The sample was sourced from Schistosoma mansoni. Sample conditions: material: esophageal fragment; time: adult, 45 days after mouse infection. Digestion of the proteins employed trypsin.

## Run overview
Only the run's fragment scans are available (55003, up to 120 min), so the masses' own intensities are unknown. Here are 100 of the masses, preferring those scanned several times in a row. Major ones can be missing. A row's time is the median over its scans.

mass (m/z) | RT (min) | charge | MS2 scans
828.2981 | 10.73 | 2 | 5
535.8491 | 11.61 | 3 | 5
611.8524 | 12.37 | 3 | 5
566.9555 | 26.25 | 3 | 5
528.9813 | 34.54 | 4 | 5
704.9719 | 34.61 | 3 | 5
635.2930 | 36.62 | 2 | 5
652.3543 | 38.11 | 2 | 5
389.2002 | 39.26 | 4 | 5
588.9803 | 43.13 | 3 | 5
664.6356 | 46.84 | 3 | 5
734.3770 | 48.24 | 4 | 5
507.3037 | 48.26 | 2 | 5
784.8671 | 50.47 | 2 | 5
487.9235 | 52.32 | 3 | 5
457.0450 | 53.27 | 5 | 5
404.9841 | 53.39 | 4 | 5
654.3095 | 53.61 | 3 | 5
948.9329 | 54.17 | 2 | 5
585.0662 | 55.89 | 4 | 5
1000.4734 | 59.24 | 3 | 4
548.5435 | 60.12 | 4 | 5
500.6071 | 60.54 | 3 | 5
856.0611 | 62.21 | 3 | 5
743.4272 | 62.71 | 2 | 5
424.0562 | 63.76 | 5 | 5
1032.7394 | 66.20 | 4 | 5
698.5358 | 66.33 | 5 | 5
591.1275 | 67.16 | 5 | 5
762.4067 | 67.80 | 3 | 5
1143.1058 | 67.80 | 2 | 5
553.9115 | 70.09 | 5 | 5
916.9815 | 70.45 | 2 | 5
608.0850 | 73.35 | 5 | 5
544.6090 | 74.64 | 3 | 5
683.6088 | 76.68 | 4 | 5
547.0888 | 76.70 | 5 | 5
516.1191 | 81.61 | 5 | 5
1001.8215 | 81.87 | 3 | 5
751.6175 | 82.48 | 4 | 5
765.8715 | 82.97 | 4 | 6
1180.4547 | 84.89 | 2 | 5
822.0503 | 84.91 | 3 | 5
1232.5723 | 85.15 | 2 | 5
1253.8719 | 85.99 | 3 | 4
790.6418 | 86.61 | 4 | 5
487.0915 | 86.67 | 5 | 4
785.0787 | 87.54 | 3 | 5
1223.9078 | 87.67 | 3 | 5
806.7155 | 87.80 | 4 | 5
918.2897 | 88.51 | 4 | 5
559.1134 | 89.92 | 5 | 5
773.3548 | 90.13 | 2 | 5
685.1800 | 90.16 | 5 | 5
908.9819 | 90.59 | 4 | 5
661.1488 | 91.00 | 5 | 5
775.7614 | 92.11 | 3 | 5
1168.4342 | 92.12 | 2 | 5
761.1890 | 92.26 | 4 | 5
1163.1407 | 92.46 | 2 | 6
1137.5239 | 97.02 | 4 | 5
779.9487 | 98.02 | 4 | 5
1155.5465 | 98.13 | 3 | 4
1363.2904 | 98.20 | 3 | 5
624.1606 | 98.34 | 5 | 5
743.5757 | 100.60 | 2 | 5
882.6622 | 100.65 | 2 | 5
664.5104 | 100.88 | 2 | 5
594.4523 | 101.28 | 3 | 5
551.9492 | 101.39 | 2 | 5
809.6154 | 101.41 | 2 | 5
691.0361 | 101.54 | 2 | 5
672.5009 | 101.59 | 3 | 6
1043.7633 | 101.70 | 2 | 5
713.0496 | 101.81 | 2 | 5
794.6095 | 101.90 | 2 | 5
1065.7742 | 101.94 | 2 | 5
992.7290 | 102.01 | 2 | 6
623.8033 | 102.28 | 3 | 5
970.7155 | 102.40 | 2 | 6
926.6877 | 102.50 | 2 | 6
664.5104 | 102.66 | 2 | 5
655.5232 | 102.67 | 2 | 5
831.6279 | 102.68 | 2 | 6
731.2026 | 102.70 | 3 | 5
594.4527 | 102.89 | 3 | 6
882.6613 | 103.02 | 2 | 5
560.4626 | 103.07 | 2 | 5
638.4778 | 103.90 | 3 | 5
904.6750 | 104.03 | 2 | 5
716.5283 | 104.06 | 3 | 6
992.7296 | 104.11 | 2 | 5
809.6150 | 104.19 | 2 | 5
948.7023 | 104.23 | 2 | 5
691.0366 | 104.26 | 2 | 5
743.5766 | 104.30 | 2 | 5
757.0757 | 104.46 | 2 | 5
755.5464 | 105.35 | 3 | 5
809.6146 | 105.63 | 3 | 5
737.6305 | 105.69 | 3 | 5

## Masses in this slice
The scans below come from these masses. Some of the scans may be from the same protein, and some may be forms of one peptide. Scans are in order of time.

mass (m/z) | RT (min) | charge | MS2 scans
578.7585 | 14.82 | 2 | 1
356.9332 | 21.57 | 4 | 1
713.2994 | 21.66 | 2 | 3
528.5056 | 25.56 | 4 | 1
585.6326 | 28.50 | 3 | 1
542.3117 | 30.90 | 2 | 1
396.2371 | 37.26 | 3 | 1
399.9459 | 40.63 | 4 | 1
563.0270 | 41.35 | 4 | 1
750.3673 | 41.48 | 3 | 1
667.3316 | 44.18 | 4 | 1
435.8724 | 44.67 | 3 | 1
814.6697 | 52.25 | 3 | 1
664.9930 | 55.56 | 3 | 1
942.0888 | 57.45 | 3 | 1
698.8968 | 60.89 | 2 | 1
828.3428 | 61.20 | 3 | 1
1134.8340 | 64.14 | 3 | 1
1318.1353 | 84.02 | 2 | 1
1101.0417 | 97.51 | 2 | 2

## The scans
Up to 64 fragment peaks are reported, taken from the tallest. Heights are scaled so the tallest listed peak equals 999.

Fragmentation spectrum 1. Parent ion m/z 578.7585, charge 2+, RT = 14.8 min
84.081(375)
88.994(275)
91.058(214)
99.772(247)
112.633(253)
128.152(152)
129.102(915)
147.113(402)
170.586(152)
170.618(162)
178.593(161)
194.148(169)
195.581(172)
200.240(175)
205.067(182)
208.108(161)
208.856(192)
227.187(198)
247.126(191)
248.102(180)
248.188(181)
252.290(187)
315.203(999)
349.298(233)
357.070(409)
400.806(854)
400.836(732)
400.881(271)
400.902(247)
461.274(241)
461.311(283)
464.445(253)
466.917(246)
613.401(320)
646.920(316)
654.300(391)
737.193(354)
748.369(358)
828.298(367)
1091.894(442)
Match: not identified

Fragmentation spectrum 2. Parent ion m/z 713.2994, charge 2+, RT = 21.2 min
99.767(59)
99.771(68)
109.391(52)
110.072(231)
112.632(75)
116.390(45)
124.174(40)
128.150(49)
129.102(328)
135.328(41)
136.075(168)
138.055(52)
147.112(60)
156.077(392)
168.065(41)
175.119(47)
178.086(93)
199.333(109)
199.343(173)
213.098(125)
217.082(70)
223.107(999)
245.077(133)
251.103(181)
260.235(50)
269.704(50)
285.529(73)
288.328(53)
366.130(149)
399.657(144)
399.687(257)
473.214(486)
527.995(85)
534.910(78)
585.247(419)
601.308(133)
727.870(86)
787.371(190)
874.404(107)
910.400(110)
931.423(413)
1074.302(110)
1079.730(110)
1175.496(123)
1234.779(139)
Match: SYDEGSGEKPYGH, very high
From: Large ribosomal subunit protein eL27 (G4VF81)
Interpreted peaks: y1+ (156.077), y2+ (213.098), y4+ (473.214), y5+ (601.308), y7+ (787.371), y8+ (874.404), y9+ (931.423), y11+ (1175.496), b2+ (251.103), b3+ (366.130), a2+ (223.107), internal DE-CO (217.082), internal DE (245.077), immonium H (110.072), immonium Y (136.075)

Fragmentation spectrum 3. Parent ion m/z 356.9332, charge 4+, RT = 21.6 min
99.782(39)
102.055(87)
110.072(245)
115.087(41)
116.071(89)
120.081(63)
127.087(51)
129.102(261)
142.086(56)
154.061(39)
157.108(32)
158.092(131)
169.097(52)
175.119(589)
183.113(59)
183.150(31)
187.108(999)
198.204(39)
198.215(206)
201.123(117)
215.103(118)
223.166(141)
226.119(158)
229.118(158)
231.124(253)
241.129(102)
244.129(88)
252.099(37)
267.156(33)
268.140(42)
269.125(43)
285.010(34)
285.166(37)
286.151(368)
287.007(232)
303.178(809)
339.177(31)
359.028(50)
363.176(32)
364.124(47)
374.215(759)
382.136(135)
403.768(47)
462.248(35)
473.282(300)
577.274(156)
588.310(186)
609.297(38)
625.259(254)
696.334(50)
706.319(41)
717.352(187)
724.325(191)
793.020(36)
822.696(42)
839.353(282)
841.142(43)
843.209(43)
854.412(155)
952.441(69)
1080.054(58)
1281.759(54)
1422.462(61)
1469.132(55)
Match: IDVDKHEDVAQR, very high
From: Putative thioredoxin-like protein (G4VMK4)
Interpreted peaks: y1+ (175.119), y2+ (303.178), y3+ (374.215), y4+ (473.282), y5+ (588.310), y6+ (717.352), y7+ (854.412), b2+ (229.118), b8+ (952.441), y1-H2O+ (157.108), y1-NH3+ (158.092), y2-H2O+ (285.166), y2-NH3+ (286.151), a2+ (201.123), internal DV-CO (187.108), internal DV (215.103), internal DK (244.129), internal HED-H2O (364.124), internal HED (382.136), immonium E (102.055), immonium H (110.072)

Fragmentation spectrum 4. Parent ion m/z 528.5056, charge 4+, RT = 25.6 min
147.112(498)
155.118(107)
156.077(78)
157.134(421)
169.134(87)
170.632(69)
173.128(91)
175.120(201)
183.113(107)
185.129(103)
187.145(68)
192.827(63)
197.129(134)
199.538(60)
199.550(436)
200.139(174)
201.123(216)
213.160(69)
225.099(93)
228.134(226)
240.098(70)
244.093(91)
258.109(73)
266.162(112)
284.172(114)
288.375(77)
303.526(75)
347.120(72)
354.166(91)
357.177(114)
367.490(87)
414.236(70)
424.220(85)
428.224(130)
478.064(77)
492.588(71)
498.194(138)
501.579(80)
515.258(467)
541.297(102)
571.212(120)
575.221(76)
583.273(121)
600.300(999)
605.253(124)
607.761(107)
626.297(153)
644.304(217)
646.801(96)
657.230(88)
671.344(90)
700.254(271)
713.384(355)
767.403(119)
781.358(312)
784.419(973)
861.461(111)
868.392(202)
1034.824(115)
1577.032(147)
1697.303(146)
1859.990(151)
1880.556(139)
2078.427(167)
Match: DKVQELALSGSDSHESGSHK, very high
From: Putative thioredoxin-like protein (G4VMK4)
Interpreted peaks: y1+ (147.112), y2+ (284.172), y4+ (428.224), y5+ (515.258), y6+ (644.304), y7+ (781.358), y8+ (868.392), y12++ (607.761), b5+ (600.300), b6+ (713.384), b7+ (784.419), y2-H2O+ (266.162), y6-H2O+ (626.297), b5-NH3+ (583.273), b7-NH3+ (767.403), internal LA-CO (157.134), internal LS-CO (173.128), internal LS-H2O (183.113), internal LA (185.129), internal VQ-CO (200.139), internal LS (201.123), internal SH (225.099), internal VQ (228.134), internal QE-H2O (240.098), internal QE (258.109), internal SGSD (347.120), internal VQE (357.177)

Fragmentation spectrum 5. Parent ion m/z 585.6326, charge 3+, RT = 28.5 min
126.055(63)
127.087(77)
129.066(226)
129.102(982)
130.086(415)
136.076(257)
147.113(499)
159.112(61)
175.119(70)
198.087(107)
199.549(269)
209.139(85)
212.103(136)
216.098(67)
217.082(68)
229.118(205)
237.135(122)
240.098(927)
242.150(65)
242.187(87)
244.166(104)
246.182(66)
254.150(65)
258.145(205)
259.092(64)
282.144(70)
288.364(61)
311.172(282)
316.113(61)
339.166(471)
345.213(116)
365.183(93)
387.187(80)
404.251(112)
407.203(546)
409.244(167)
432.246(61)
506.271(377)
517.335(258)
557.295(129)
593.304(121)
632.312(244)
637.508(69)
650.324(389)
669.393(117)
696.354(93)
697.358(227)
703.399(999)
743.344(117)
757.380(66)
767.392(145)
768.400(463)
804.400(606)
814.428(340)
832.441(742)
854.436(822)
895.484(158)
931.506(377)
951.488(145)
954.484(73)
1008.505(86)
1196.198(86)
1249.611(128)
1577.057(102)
Match: [Acetyl]-AGVHVSGPGPPSHTSPTK, very high
From: Phosphatidylinositol-4-phosphate 5-kinase type I, putative (A0A5K4F5M1)
Interpreted peaks: y1+ (147.113), y3+ (345.213), y4+ (432.246), y7+ (757.380), y8+ (854.436), y9+ (951.488), y10+ (1008.505), y13+ (1249.611), b4+ (407.203), b5+ (506.271), b6+ (593.304), b7+ (650.324), b9+ (804.400), y1-H2O+ (129.102), y1-NH3+ (130.086), y5-H2O++ (258.145), b7-H2O+ (632.312), a3+ (242.150), internal GPG (212.103), internal PPS (282.144), internal GPPS (339.166), internal TSPT (387.187)

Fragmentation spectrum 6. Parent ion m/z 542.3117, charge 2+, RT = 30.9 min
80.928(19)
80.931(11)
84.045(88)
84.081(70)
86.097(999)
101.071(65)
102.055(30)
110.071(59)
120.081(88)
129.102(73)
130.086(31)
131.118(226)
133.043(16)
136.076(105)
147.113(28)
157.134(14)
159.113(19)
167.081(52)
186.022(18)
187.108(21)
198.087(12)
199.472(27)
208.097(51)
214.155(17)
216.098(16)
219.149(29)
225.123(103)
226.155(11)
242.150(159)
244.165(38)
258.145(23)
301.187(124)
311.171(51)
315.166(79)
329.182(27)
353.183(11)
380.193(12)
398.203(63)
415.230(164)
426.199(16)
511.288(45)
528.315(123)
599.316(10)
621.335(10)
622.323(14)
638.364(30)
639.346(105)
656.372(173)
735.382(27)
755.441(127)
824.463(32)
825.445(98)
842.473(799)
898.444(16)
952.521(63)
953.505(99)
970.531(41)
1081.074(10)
Match: IQSVQINGPK, very high
From: Putative thioredoxin-like protein (G4VMK4)
Interpreted peaks: y1+ (147.113), y2+ (244.165), y3+ (301.187), y4+ (415.230), y5+ (528.315), y6+ (656.372), y7+ (755.441), y8+ (842.473), y9+ (970.531), b2+ (242.150), b3+ (329.182), y1-H2O+ (129.102), y1-NH3+ (130.086), y2-H2O+ (226.155), y4-NH3+ (398.203), y5-NH3+ (511.288), y6-NH3+ (639.346), y8-H2O+ (824.463), y8-NH3+ (825.445), y9-H2O+ (952.521), y9-NH3+ (953.505), b2-NH3+ (225.123), b3-H2O+ (311.171), a2+ (214.155), internal SV-CO (159.113), internal SV (187.108), internal QS-H2O (198.087), internal QS (216.098), internal QSV (315.166), immonium Q-NH3 (84.045), immonium K-NH3 (84.081), immonium L/I (86.097), immonium Q (101.071)

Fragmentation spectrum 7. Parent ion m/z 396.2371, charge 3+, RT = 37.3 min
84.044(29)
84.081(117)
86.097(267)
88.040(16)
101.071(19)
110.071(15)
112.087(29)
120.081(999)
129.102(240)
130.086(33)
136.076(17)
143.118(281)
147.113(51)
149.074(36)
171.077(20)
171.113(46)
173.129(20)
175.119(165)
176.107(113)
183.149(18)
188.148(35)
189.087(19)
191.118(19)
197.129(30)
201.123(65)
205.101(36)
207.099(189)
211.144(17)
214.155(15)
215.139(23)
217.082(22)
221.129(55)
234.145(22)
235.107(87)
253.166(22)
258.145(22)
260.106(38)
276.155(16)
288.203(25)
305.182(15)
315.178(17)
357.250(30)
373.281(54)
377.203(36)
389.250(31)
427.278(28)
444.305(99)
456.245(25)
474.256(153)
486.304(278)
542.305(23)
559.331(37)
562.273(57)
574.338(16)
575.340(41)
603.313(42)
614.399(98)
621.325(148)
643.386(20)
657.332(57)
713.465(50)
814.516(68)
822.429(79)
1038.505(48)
Match: MQLTVKPLTR, very high
From: Ubiquitin, putative (A0AA82N804)
Interpreted peaks: y1+ (175.119), y3+ (389.250), y4+ (486.304), y5+ (614.399), y6+ (713.465), y7+ (814.516), b2+ (260.106), immonium Q-NH3 (84.044), immonium K-NH3 (84.081), immonium L/I (86.097), immonium Q (101.071), immonium R-NH3 (112.087)

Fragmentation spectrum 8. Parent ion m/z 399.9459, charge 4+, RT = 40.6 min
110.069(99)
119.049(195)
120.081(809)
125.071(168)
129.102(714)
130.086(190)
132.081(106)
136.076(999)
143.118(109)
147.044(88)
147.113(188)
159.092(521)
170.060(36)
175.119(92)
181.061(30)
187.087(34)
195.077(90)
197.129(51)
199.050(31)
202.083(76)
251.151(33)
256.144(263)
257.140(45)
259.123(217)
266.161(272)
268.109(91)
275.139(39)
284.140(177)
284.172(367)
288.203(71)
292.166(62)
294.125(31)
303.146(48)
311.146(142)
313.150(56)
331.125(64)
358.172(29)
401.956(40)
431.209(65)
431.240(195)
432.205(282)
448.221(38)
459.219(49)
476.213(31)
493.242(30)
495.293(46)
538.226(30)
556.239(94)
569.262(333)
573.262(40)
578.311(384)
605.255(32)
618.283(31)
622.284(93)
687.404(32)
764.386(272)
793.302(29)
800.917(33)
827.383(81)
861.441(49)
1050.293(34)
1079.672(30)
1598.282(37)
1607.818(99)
Match: YKSNENPWFFHK, very high
From: Large ribosomal subunit protein eL27 (G4VF81)
Interpreted peaks: y1+ (147.113), y2+ (284.172), y3+ (431.240), y4+ (578.311), y5+ (764.386), y6+ (861.441), b2+ (292.166), b4+ (493.242), b5+ (622.284), y1-H2O+ (129.102), y1-NH3+ (130.086), y2-H2O+ (266.161), b2-NH3+ (275.139), b4-NH3+ (476.213), b5-NH3+ (605.255), internal SN (202.083), internal PW-CO (256.144), internal PW (284.140), internal SNE (331.125), internal PWF (431.209), internal FFH (432.205), internal KSNE (459.219), internal WFFH (618.283), immonium F (120.081), immonium Y (136.076), immonium W (159.092)

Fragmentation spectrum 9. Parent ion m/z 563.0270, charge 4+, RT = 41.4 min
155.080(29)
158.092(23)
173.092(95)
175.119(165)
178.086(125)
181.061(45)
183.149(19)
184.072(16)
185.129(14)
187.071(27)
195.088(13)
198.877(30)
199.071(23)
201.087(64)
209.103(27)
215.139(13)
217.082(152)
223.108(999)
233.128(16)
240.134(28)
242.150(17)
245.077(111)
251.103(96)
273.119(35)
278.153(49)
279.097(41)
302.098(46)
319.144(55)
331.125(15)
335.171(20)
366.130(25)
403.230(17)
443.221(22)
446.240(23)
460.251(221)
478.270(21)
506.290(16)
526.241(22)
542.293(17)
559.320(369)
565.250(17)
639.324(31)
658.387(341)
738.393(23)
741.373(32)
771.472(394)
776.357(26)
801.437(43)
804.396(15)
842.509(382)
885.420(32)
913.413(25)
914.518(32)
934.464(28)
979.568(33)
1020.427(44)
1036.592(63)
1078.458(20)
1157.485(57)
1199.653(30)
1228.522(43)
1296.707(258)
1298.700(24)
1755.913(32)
Relative to scan 2, this peptide measures about 823.49 Da heavier. Shared peaks include that scan's b2+ and b3+. Shifted by that mass: scan 2's y1+ to 979.568 (y9+ here), y2+ to 1036.592 (y10+ here), y4+ to 1296.707 (y12+ here).
Match: SYDEGSGEKPYGHALVVGIDR, very high
From: Large ribosomal subunit protein eL27 (G4VF81)
Interpreted peaks: y1+ (175.119), y3+ (403.230), y4+ (460.251), y5+ (559.320), y6+ (658.387), y7+ (771.472), y8+ (842.509), y9+ (979.568), y10+ (1036.592), y11+ (1199.653), y12+ (1296.707), b2+ (251.103), b3+ (366.130), y1-NH3+ (158.092), y2-NH3+ (273.119), y4-NH3+ (443.221), y5-NH3+ (542.293), a2+ (223.108), internal AL (185.129), internal EG (187.071), internal GH (195.088), internal HA (209.103), internal DE-CO (217.082), internal DE (245.077), internal YD (279.097), internal DEG (302.098), internal EGSG (331.125), internal KPYG (446.240), internal PYGHA (526.241), internal PYGHAL (639.324)

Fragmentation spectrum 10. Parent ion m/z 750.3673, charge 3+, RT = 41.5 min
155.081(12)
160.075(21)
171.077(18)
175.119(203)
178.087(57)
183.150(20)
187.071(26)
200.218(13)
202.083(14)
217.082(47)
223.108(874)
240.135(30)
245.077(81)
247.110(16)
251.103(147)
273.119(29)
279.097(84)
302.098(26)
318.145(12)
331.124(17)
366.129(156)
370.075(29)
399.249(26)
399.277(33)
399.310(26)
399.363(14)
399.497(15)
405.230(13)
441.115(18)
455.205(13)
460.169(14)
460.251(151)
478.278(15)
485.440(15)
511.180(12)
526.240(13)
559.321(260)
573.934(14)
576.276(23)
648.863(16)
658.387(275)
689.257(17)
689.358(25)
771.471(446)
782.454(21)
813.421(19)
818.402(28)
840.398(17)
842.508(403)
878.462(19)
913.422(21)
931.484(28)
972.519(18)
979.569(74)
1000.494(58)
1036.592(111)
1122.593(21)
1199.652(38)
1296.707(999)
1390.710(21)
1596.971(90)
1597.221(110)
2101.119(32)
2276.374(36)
Same neutral mass as scan 9, in a different charge state and at about the same time. Shared peaks include scan 9's y5+, y6+, y7+, y8+, y9+, y10+, y11+ and y12+.
Match: SYDEGSGEKPYGHALVVGIDR, very high
From: Large ribosomal subunit protein eL27 (G4VF81)
Interpreted peaks: y1+ (175.119), y4+ (460.251), y5+ (559.321), y6+ (658.387), y7+ (771.471), y8+ (842.508), y9+ (979.569), y10+ (1036.592), y11+ (1199.652), y12+ (1296.707), y12++ (648.863), b2+ (251.103), b3+ (366.129), y2-NH3+ (273.119), a2+ (223.108), internal EG (187.071), internal GSG (202.083), internal DE-CO (217.082), internal DE (245.077), internal YD (279.097), internal DEG (302.098), internal PYG (318.145), internal EGSG (331.124), internal PYGH (455.205), internal PYGHA (526.240)

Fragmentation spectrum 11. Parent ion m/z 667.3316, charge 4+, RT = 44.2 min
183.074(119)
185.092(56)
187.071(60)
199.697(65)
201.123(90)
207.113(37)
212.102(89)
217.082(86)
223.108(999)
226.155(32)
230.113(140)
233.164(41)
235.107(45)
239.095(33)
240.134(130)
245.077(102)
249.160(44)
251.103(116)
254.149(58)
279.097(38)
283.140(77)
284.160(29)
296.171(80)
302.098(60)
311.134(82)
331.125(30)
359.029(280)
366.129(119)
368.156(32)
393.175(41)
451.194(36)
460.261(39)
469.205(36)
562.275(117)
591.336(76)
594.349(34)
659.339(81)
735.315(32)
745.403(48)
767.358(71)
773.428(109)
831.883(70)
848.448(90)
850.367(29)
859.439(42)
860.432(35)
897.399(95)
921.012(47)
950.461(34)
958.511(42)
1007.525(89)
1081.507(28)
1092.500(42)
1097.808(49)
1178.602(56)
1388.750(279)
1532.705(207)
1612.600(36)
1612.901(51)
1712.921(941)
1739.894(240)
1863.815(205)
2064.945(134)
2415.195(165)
Match: SYDEGSGEKPYGHALVVGIDRYPR isolated at M+1, high
From: Large ribosomal subunit protein eL27 (G4VF81)
Interpreted peaks: y4+ (591.336), y4++ (296.171), y10++ (594.349), y15+ (1712.921), y16++ (921.012), y22+ (2415.195), b2+ (251.103), b3+ (366.129), y7-NH3+ (859.439), y8-NH3+ (958.511), y15-NH3++ (848.448), a2+ (223.108), internal DEG (302.098), internal EGSG (331.125)

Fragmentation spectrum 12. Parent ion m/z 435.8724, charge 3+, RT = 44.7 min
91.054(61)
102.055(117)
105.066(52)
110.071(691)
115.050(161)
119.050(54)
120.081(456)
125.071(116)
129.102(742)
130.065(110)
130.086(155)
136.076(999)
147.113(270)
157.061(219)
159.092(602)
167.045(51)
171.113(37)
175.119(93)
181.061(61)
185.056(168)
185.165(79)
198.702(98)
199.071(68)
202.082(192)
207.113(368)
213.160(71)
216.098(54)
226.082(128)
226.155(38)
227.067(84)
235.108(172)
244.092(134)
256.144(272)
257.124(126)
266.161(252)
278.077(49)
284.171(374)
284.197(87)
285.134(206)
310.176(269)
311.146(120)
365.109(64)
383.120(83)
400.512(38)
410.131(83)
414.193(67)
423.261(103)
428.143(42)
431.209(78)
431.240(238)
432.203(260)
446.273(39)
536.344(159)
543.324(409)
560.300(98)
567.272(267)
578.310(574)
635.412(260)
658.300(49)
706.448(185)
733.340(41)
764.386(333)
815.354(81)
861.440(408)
Compared with scan 8, this peptide measures about 291.16 Da lighter. Shared peaks include scan 8's y1+, y2+, y3+, y4+, y5+ and y6+. Shifted by that mass: scan 8's b4+ to 202.082 (b2+ here).
Match: SNENPWFFHK, very high
From: Large ribosomal subunit protein eL27 (G4VF81)
Interpreted peaks: y1+ (147.113), y2+ (284.171), y3+ (431.240), y4+ (578.310), y5+ (764.386), y6+ (861.440), b2+ (202.082), y1-H2O+ (129.102), y1-NH3+ (130.086), y2-H2O+ (266.161), y4-H2O+ (560.300), b2-NH3+ (185.056), b4-NH3+ (428.143), internal PWF (431.209), internal FFH (432.203), immonium E (102.055), immonium H (110.071), immonium F (120.081), immonium W (159.092)
Probable second peptide in the scan: YAVLLYK, 2+, precursor 435.26. Ions: b2+ (235.108), y2+ (310.176), y3+ (423.261), y4+ (536.344), y5+ (635.412), y6+ (706.448)

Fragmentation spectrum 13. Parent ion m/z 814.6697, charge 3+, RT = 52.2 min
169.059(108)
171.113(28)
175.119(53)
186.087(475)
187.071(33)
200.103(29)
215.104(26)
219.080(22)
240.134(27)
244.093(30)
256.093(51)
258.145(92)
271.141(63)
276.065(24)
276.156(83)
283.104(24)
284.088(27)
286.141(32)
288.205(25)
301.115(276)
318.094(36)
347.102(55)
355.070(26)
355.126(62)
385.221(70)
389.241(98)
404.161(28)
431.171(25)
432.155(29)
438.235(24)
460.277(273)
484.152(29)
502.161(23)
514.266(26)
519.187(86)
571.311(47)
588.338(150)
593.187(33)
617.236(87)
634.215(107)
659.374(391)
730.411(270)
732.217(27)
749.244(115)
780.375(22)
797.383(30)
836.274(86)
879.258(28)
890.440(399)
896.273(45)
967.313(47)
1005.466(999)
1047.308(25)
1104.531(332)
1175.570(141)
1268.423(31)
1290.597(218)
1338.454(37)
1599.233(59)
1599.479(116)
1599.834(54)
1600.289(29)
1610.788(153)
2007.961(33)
Match: NADMSDDM[Oxidation]QQDAVDC[Carbamidomethyl]AAQALEK, very high
From: Dynein light chain (G4VB75)
Interpreted peaks: y2+ (276.156), y3+ (389.241), y4+ (460.277), y5+ (588.338), y6+ (659.374), y7+ (730.411), y8+ (890.440), y9+ (1005.466), y10+ (1104.531), y11+ (1175.570), y12+ (1290.597), b2+ (186.087), b3+ (301.115), b4+ (432.155), b5+ (519.187), b6+ (634.215), b7+ (749.244), b8+ (896.273), b12+ (1338.454), y2-H2O+ (258.145), y5-NH3+ (571.311), b2-NH3+ (169.059), b3-H2O+ (283.104), b3-NH3+ (284.088), b5-NH3+ (502.161), b7-NH3+ (732.217), b8-NH3+ (879.258), a4+ (404.161), internal AV (171.113), internal AD (187.071), internal AQ (200.103), internal VD (215.104), internal MS (219.080), internal QD (244.093), internal AAQ (271.141), internal DC[Carbamidomethyl] (276.065), internal DAV (286.141), internal SDD (318.094), internal DC[Carbamidomethyl]A (347.102), internal C[Carbamidomethyl]AAQ (431.171)

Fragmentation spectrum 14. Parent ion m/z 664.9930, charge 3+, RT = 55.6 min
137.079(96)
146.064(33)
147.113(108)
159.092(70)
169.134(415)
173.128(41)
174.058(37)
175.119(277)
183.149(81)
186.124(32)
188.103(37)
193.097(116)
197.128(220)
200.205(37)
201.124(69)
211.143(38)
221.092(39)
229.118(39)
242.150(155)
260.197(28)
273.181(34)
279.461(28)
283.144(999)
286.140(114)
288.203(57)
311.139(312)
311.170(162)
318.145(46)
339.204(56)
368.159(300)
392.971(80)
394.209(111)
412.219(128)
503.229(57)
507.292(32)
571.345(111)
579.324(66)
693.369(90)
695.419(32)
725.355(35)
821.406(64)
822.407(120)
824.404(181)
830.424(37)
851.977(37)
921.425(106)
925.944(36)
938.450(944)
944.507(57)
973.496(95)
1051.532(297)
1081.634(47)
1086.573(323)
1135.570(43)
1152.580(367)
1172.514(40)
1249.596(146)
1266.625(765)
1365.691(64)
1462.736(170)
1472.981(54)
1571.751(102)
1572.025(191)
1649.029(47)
Match: FYGYPVNTINMNEFKR, very high
From: Putative thioredoxin-like protein (G4VMK4)
Interpreted peaks: y1+ (175.119), y4+ (579.324), y5+ (693.369), y6+ (824.404), y7+ (938.450), y8+ (1051.532), y9+ (1152.580), y10+ (1266.625), y11+ (1365.691), y12+ (1462.736), b2+ (311.139), b3+ (368.159), y7-NH3+ (921.425), y10-NH3+ (1249.596), a2+ (283.144), internal PV-CO (169.134), internal YG-CO (193.097), internal PV (197.128), internal YG (221.092), internal PVN (311.170), internal GYP (318.145), internal PVNT (412.219)

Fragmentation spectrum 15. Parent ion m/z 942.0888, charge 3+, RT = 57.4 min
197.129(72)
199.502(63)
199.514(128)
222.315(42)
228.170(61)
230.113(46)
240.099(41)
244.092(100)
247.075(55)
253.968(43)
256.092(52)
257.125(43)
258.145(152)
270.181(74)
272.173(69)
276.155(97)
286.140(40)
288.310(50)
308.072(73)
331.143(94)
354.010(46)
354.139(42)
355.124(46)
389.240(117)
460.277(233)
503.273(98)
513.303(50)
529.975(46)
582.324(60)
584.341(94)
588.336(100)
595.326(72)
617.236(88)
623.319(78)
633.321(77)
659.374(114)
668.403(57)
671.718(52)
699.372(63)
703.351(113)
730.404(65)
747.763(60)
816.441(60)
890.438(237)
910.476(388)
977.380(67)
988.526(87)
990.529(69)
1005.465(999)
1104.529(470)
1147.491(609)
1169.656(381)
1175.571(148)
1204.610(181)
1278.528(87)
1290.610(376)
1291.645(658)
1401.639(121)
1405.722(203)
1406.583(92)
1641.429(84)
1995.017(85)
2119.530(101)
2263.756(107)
Compared with scan 13, this peptide measures about 382.26 Da heavier. Recurring here: scan 13's y5+, y6+, y7+, y8+, y9+, y10+, y11+ and y12+. Shifted by that mass: scan 13's b8+ to 1278.528 (b12+ here).
Match: AVVKN[Deamidated]ADMSDDMQQDAVDC[Carbamidomethyl]AAQALEK, high
From: Dynein light chain (G4VB75)
Interpreted peaks: y2+ (276.155), y3+ (389.240), y4+ (460.277), y5+ (588.336), y6+ (659.374), y7+ (730.404), y8+ (890.438), y9+ (1005.465), y10+ (1104.529), y11+ (1175.571), y12+ (1290.610), b3+ (270.181), b5+ (513.303), b6+ (584.341), b7+ (699.372), b11+ (1147.491), b12+ (1278.528), b13+ (1406.583), y2-H2O+ (258.145), y13-NH3+ (1401.639), internal VK (228.170), internal QD (244.092), internal DM (247.075), internal QQ (257.125), internal DAV (286.140)

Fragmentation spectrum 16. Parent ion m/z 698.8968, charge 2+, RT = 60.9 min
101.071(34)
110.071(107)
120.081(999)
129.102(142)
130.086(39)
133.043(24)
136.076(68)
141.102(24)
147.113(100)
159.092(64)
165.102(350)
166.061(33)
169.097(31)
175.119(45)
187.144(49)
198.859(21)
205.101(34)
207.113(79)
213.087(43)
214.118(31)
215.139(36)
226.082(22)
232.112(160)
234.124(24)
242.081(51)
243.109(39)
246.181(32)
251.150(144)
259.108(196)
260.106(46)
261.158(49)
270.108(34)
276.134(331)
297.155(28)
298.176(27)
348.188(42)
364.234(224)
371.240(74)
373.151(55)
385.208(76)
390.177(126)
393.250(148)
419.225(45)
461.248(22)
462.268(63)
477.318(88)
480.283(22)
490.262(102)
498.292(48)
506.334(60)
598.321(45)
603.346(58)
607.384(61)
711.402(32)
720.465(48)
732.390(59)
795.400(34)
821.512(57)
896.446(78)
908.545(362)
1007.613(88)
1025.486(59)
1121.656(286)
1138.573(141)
Match: FQNVSTLTIFVK, very high
From: Putative thioredoxin-like protein (G4VMK4)
Interpreted peaks: y1+ (147.113), y2+ (246.181), y3+ (393.250), y4+ (506.334), y5+ (607.384), y6+ (720.465), y7+ (821.512), y8+ (908.545), y9+ (1007.613), y10+ (1121.656), b2+ (276.134), b3+ (390.177), y1-H2O+ (129.102), y1-NH3+ (130.086), b2-NH3+ (259.108), b3-NH3+ (373.151), internal TL-CO (187.144), internal NV (214.118), internal TL (215.139), internal QN (243.109), internal IF (261.158), immonium Q (101.071), immonium F (120.081)
Probable second peptide in the scan: C[Carbamidomethyl]VLETFADSLSR, 2+, precursor 699.34. Ions: y1+ (175.119), b2+ (260.106), y4+ (462.268), y7+ (795.400), y8+ (896.446), y9+ (1025.486), y10+ (1138.573)

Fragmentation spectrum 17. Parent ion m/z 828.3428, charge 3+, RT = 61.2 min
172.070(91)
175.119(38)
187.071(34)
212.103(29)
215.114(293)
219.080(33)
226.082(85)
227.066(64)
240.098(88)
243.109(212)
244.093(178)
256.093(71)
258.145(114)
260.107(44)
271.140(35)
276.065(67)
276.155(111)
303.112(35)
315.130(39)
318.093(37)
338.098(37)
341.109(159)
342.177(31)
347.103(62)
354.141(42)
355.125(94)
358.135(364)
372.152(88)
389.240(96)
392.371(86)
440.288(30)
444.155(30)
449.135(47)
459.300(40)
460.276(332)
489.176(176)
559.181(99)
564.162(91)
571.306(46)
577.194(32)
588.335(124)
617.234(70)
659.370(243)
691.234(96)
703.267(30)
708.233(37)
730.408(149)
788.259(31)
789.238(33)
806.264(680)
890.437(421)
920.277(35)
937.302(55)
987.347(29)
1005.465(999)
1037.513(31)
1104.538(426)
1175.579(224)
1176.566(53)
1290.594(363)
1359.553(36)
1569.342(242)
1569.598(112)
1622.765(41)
Relative to scan 13, the neutral mass is about 41.02 Da heavier. The peaks in common include scan 13's y5+, y6+, y7+, y8+, y9+, y10+, y11+ and y12+. Shifted by that mass: scan 13's b8+ to 937.302.
Match: [Carbamidomethyl]-NADMSDDMQQDAVDC[Carbamidomethyl]AAQALEK, high
From: Dynein light chain (G4VB75)
Interpreted peaks: y2+ (276.155), y3+ (389.240), y4+ (460.276), y5+ (588.335), y6+ (659.370), y7+ (730.408), y8+ (890.437), y9+ (1005.465), y10+ (1104.538), y11+ (1175.579), y12+ (1290.594), b1+ (172.070), b2+ (243.109), b3+ (358.135), b4+ (489.176), b6+ (691.234), b7+ (806.264), b8+ (937.302), y2-H2O+ (258.145), y5-NH3+ (571.306), b2-NH3+ (226.082), b3-NH3+ (341.109), b5-NH3+ (559.181), b7-H2O+ (788.259), b7-NH3+ (789.238), b8-NH3+ (920.277), a2+ (215.114), internal AD (187.071), internal MS (219.080), internal QD (244.093), internal MQ (260.107), internal AAQ (271.140), internal DC[Carbamidomethyl] (276.065), internal C[Carbamidomethyl]AA (303.112), internal QDA (315.130), internal SDD (318.093), internal AAQA (342.177), internal DC[Carbamidomethyl]A (347.103), internal QQD (372.152), internal DMSD (449.135)

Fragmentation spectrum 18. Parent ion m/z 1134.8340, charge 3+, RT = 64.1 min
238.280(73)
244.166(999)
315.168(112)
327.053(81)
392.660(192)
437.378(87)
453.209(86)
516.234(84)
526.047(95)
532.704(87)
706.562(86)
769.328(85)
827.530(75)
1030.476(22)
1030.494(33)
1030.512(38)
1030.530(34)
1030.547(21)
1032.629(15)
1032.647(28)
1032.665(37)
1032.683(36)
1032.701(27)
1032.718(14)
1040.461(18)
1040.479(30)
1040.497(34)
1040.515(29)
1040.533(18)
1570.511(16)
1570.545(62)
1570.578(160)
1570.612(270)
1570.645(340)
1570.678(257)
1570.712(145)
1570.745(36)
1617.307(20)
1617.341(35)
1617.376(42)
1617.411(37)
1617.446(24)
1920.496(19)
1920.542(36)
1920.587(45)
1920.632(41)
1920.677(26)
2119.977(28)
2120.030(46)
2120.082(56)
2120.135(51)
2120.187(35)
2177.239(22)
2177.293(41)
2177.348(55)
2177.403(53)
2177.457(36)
Match: NSLSNTENSNDAIDWDDMVNHPAFGADIDPK, low
From: Putative heat shock protein 70 (Hsp70)-interacting protein (A0A3Q0KQJ5), if the peptide is right
Interpreted peaks: y2+ (244.166), y10+ (1030.512), b3+ (315.168), b5+ (516.234)

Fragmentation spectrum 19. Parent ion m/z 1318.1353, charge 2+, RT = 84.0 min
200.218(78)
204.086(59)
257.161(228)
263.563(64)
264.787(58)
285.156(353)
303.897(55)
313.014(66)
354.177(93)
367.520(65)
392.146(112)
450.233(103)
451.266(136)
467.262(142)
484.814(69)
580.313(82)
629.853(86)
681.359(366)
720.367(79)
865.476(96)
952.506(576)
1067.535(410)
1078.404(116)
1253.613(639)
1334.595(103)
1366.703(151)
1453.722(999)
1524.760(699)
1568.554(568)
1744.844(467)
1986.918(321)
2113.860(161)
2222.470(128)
Match: GNIYSINEGYASLWDSAITEYIR, very high
From: Fructose-1,6-bisphosphatase isozyme 2 (G4VML1)
Interpreted peaks: y3+ (451.266), y4+ (580.313), y5+ (681.359), y7+ (865.476), y8+ (952.506), y9+ (1067.535), y10+ (1253.613), y11+ (1366.703), y12+ (1453.722), y13+ (1524.760), y15+ (1744.844), b3+ (285.156), a3+ (257.161)

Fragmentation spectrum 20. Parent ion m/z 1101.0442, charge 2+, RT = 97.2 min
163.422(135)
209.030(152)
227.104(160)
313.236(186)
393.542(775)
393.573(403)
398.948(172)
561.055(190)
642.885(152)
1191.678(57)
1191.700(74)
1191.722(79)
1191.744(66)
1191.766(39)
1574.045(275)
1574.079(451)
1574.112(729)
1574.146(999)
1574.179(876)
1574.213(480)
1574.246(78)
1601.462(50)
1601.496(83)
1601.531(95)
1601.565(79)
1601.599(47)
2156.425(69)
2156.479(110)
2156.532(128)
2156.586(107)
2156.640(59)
Match: unidentified

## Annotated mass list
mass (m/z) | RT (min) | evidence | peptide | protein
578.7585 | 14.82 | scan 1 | unlabelled | -
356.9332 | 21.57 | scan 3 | IDVDKHEDVAQR | Putative thioredoxin-like protein (G4VMK4)
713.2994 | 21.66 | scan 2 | SYDEGSGEKPYGH | Large ribosomal subunit protein eL27 (G4VF81)
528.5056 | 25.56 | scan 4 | DKVQELALSGSDSHESGSHK | Putative thioredoxin-like protein (G4VMK4)
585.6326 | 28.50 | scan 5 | [Acetyl]-AGVHVSGPGPPSHTSPTK | Phosphatidylinositol-4-phosphate 5-kinase type I, putative (A0A5K4F5M1)
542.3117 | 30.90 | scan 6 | IQSVQINGPK | Putative thioredoxin-like protein (G4VMK4)
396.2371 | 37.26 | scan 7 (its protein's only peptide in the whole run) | MQLTVKPLTR | Ubiquitin, putative (A0AA82N804) (rests on one peptide)
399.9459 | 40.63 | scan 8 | YKSNENPWFFHK | Large ribosomal subunit protein eL27 (G4VF81)
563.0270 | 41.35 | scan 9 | SYDEGSGEKPYGHALVVGIDR | Large ribosomal subunit protein eL27 (G4VF81)
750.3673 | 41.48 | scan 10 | SYDEGSGEKPYGHALVVGIDR | Large ribosomal subunit protein eL27 (G4VF81)
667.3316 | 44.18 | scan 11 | SYDEGSGEKPYGHALVVGIDRYPR isolated at M+1 | Large ribosomal subunit protein eL27 (G4VF81)
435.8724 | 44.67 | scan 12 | SNENPWFFHK | Large ribosomal subunit protein eL27 (G4VF81)
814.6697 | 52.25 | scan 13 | NADMSDDM[Oxidation]QQDAVDC[Carbamidomethyl]AAQALEK | Dynein light chain (G4VB75)
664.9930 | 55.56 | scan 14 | FYGYPVNTINMNEFKR | Putative thioredoxin-like protein (G4VMK4)
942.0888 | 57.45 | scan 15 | AVVKN[Deamidated]ADMSDDMQQDAVDC[Carbamidomethyl]AAQALEK | Dynein light chain (G4VB75)
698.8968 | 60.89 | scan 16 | FQNVSTLTIFVK | Putative thioredoxin-like protein (G4VMK4)
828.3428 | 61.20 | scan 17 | [Carbamidomethyl]-NADMSDDMQQDAVDC[Carbamidomethyl]AAQALEK | Dynein light chain (G4VB75)
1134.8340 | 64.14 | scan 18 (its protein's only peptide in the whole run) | NSLSNTENSNDAIDWDDMVNHPAFGADIDPK (uncertain) | Putative heat shock protein 70 (Hsp70)-interacting protein (A0A3Q0KQJ5), if the peptide is right (rests on one peptide)
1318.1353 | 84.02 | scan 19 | GNIYSINEGYASLWDSAITEYIR | Fructose-1,6-bisphosphatase isozyme 2 (G4VML1)
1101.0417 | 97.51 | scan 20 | unlabelled | -

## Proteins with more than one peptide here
- Scans 2, 8, 9, 10, 11 and 12: 5 peptides of Large ribosomal subunit protein eL27 (G4VF81). These scans cover residues 35-58 and 129-140 of its 143 residues.
- Scans 3, 4, 6, 14 and 16: 5 peptides of Putative thioredoxin-like protein (G4VMK4). These scans cover residues 64-75, 106-125, 191-200, 251-262 and 278-293 of its 303 residues.
- Scans 13, 15 and 17: 2 peptides of Dynein light chain (G4VB75). These scans cover residues 7-32 of its 90 residues.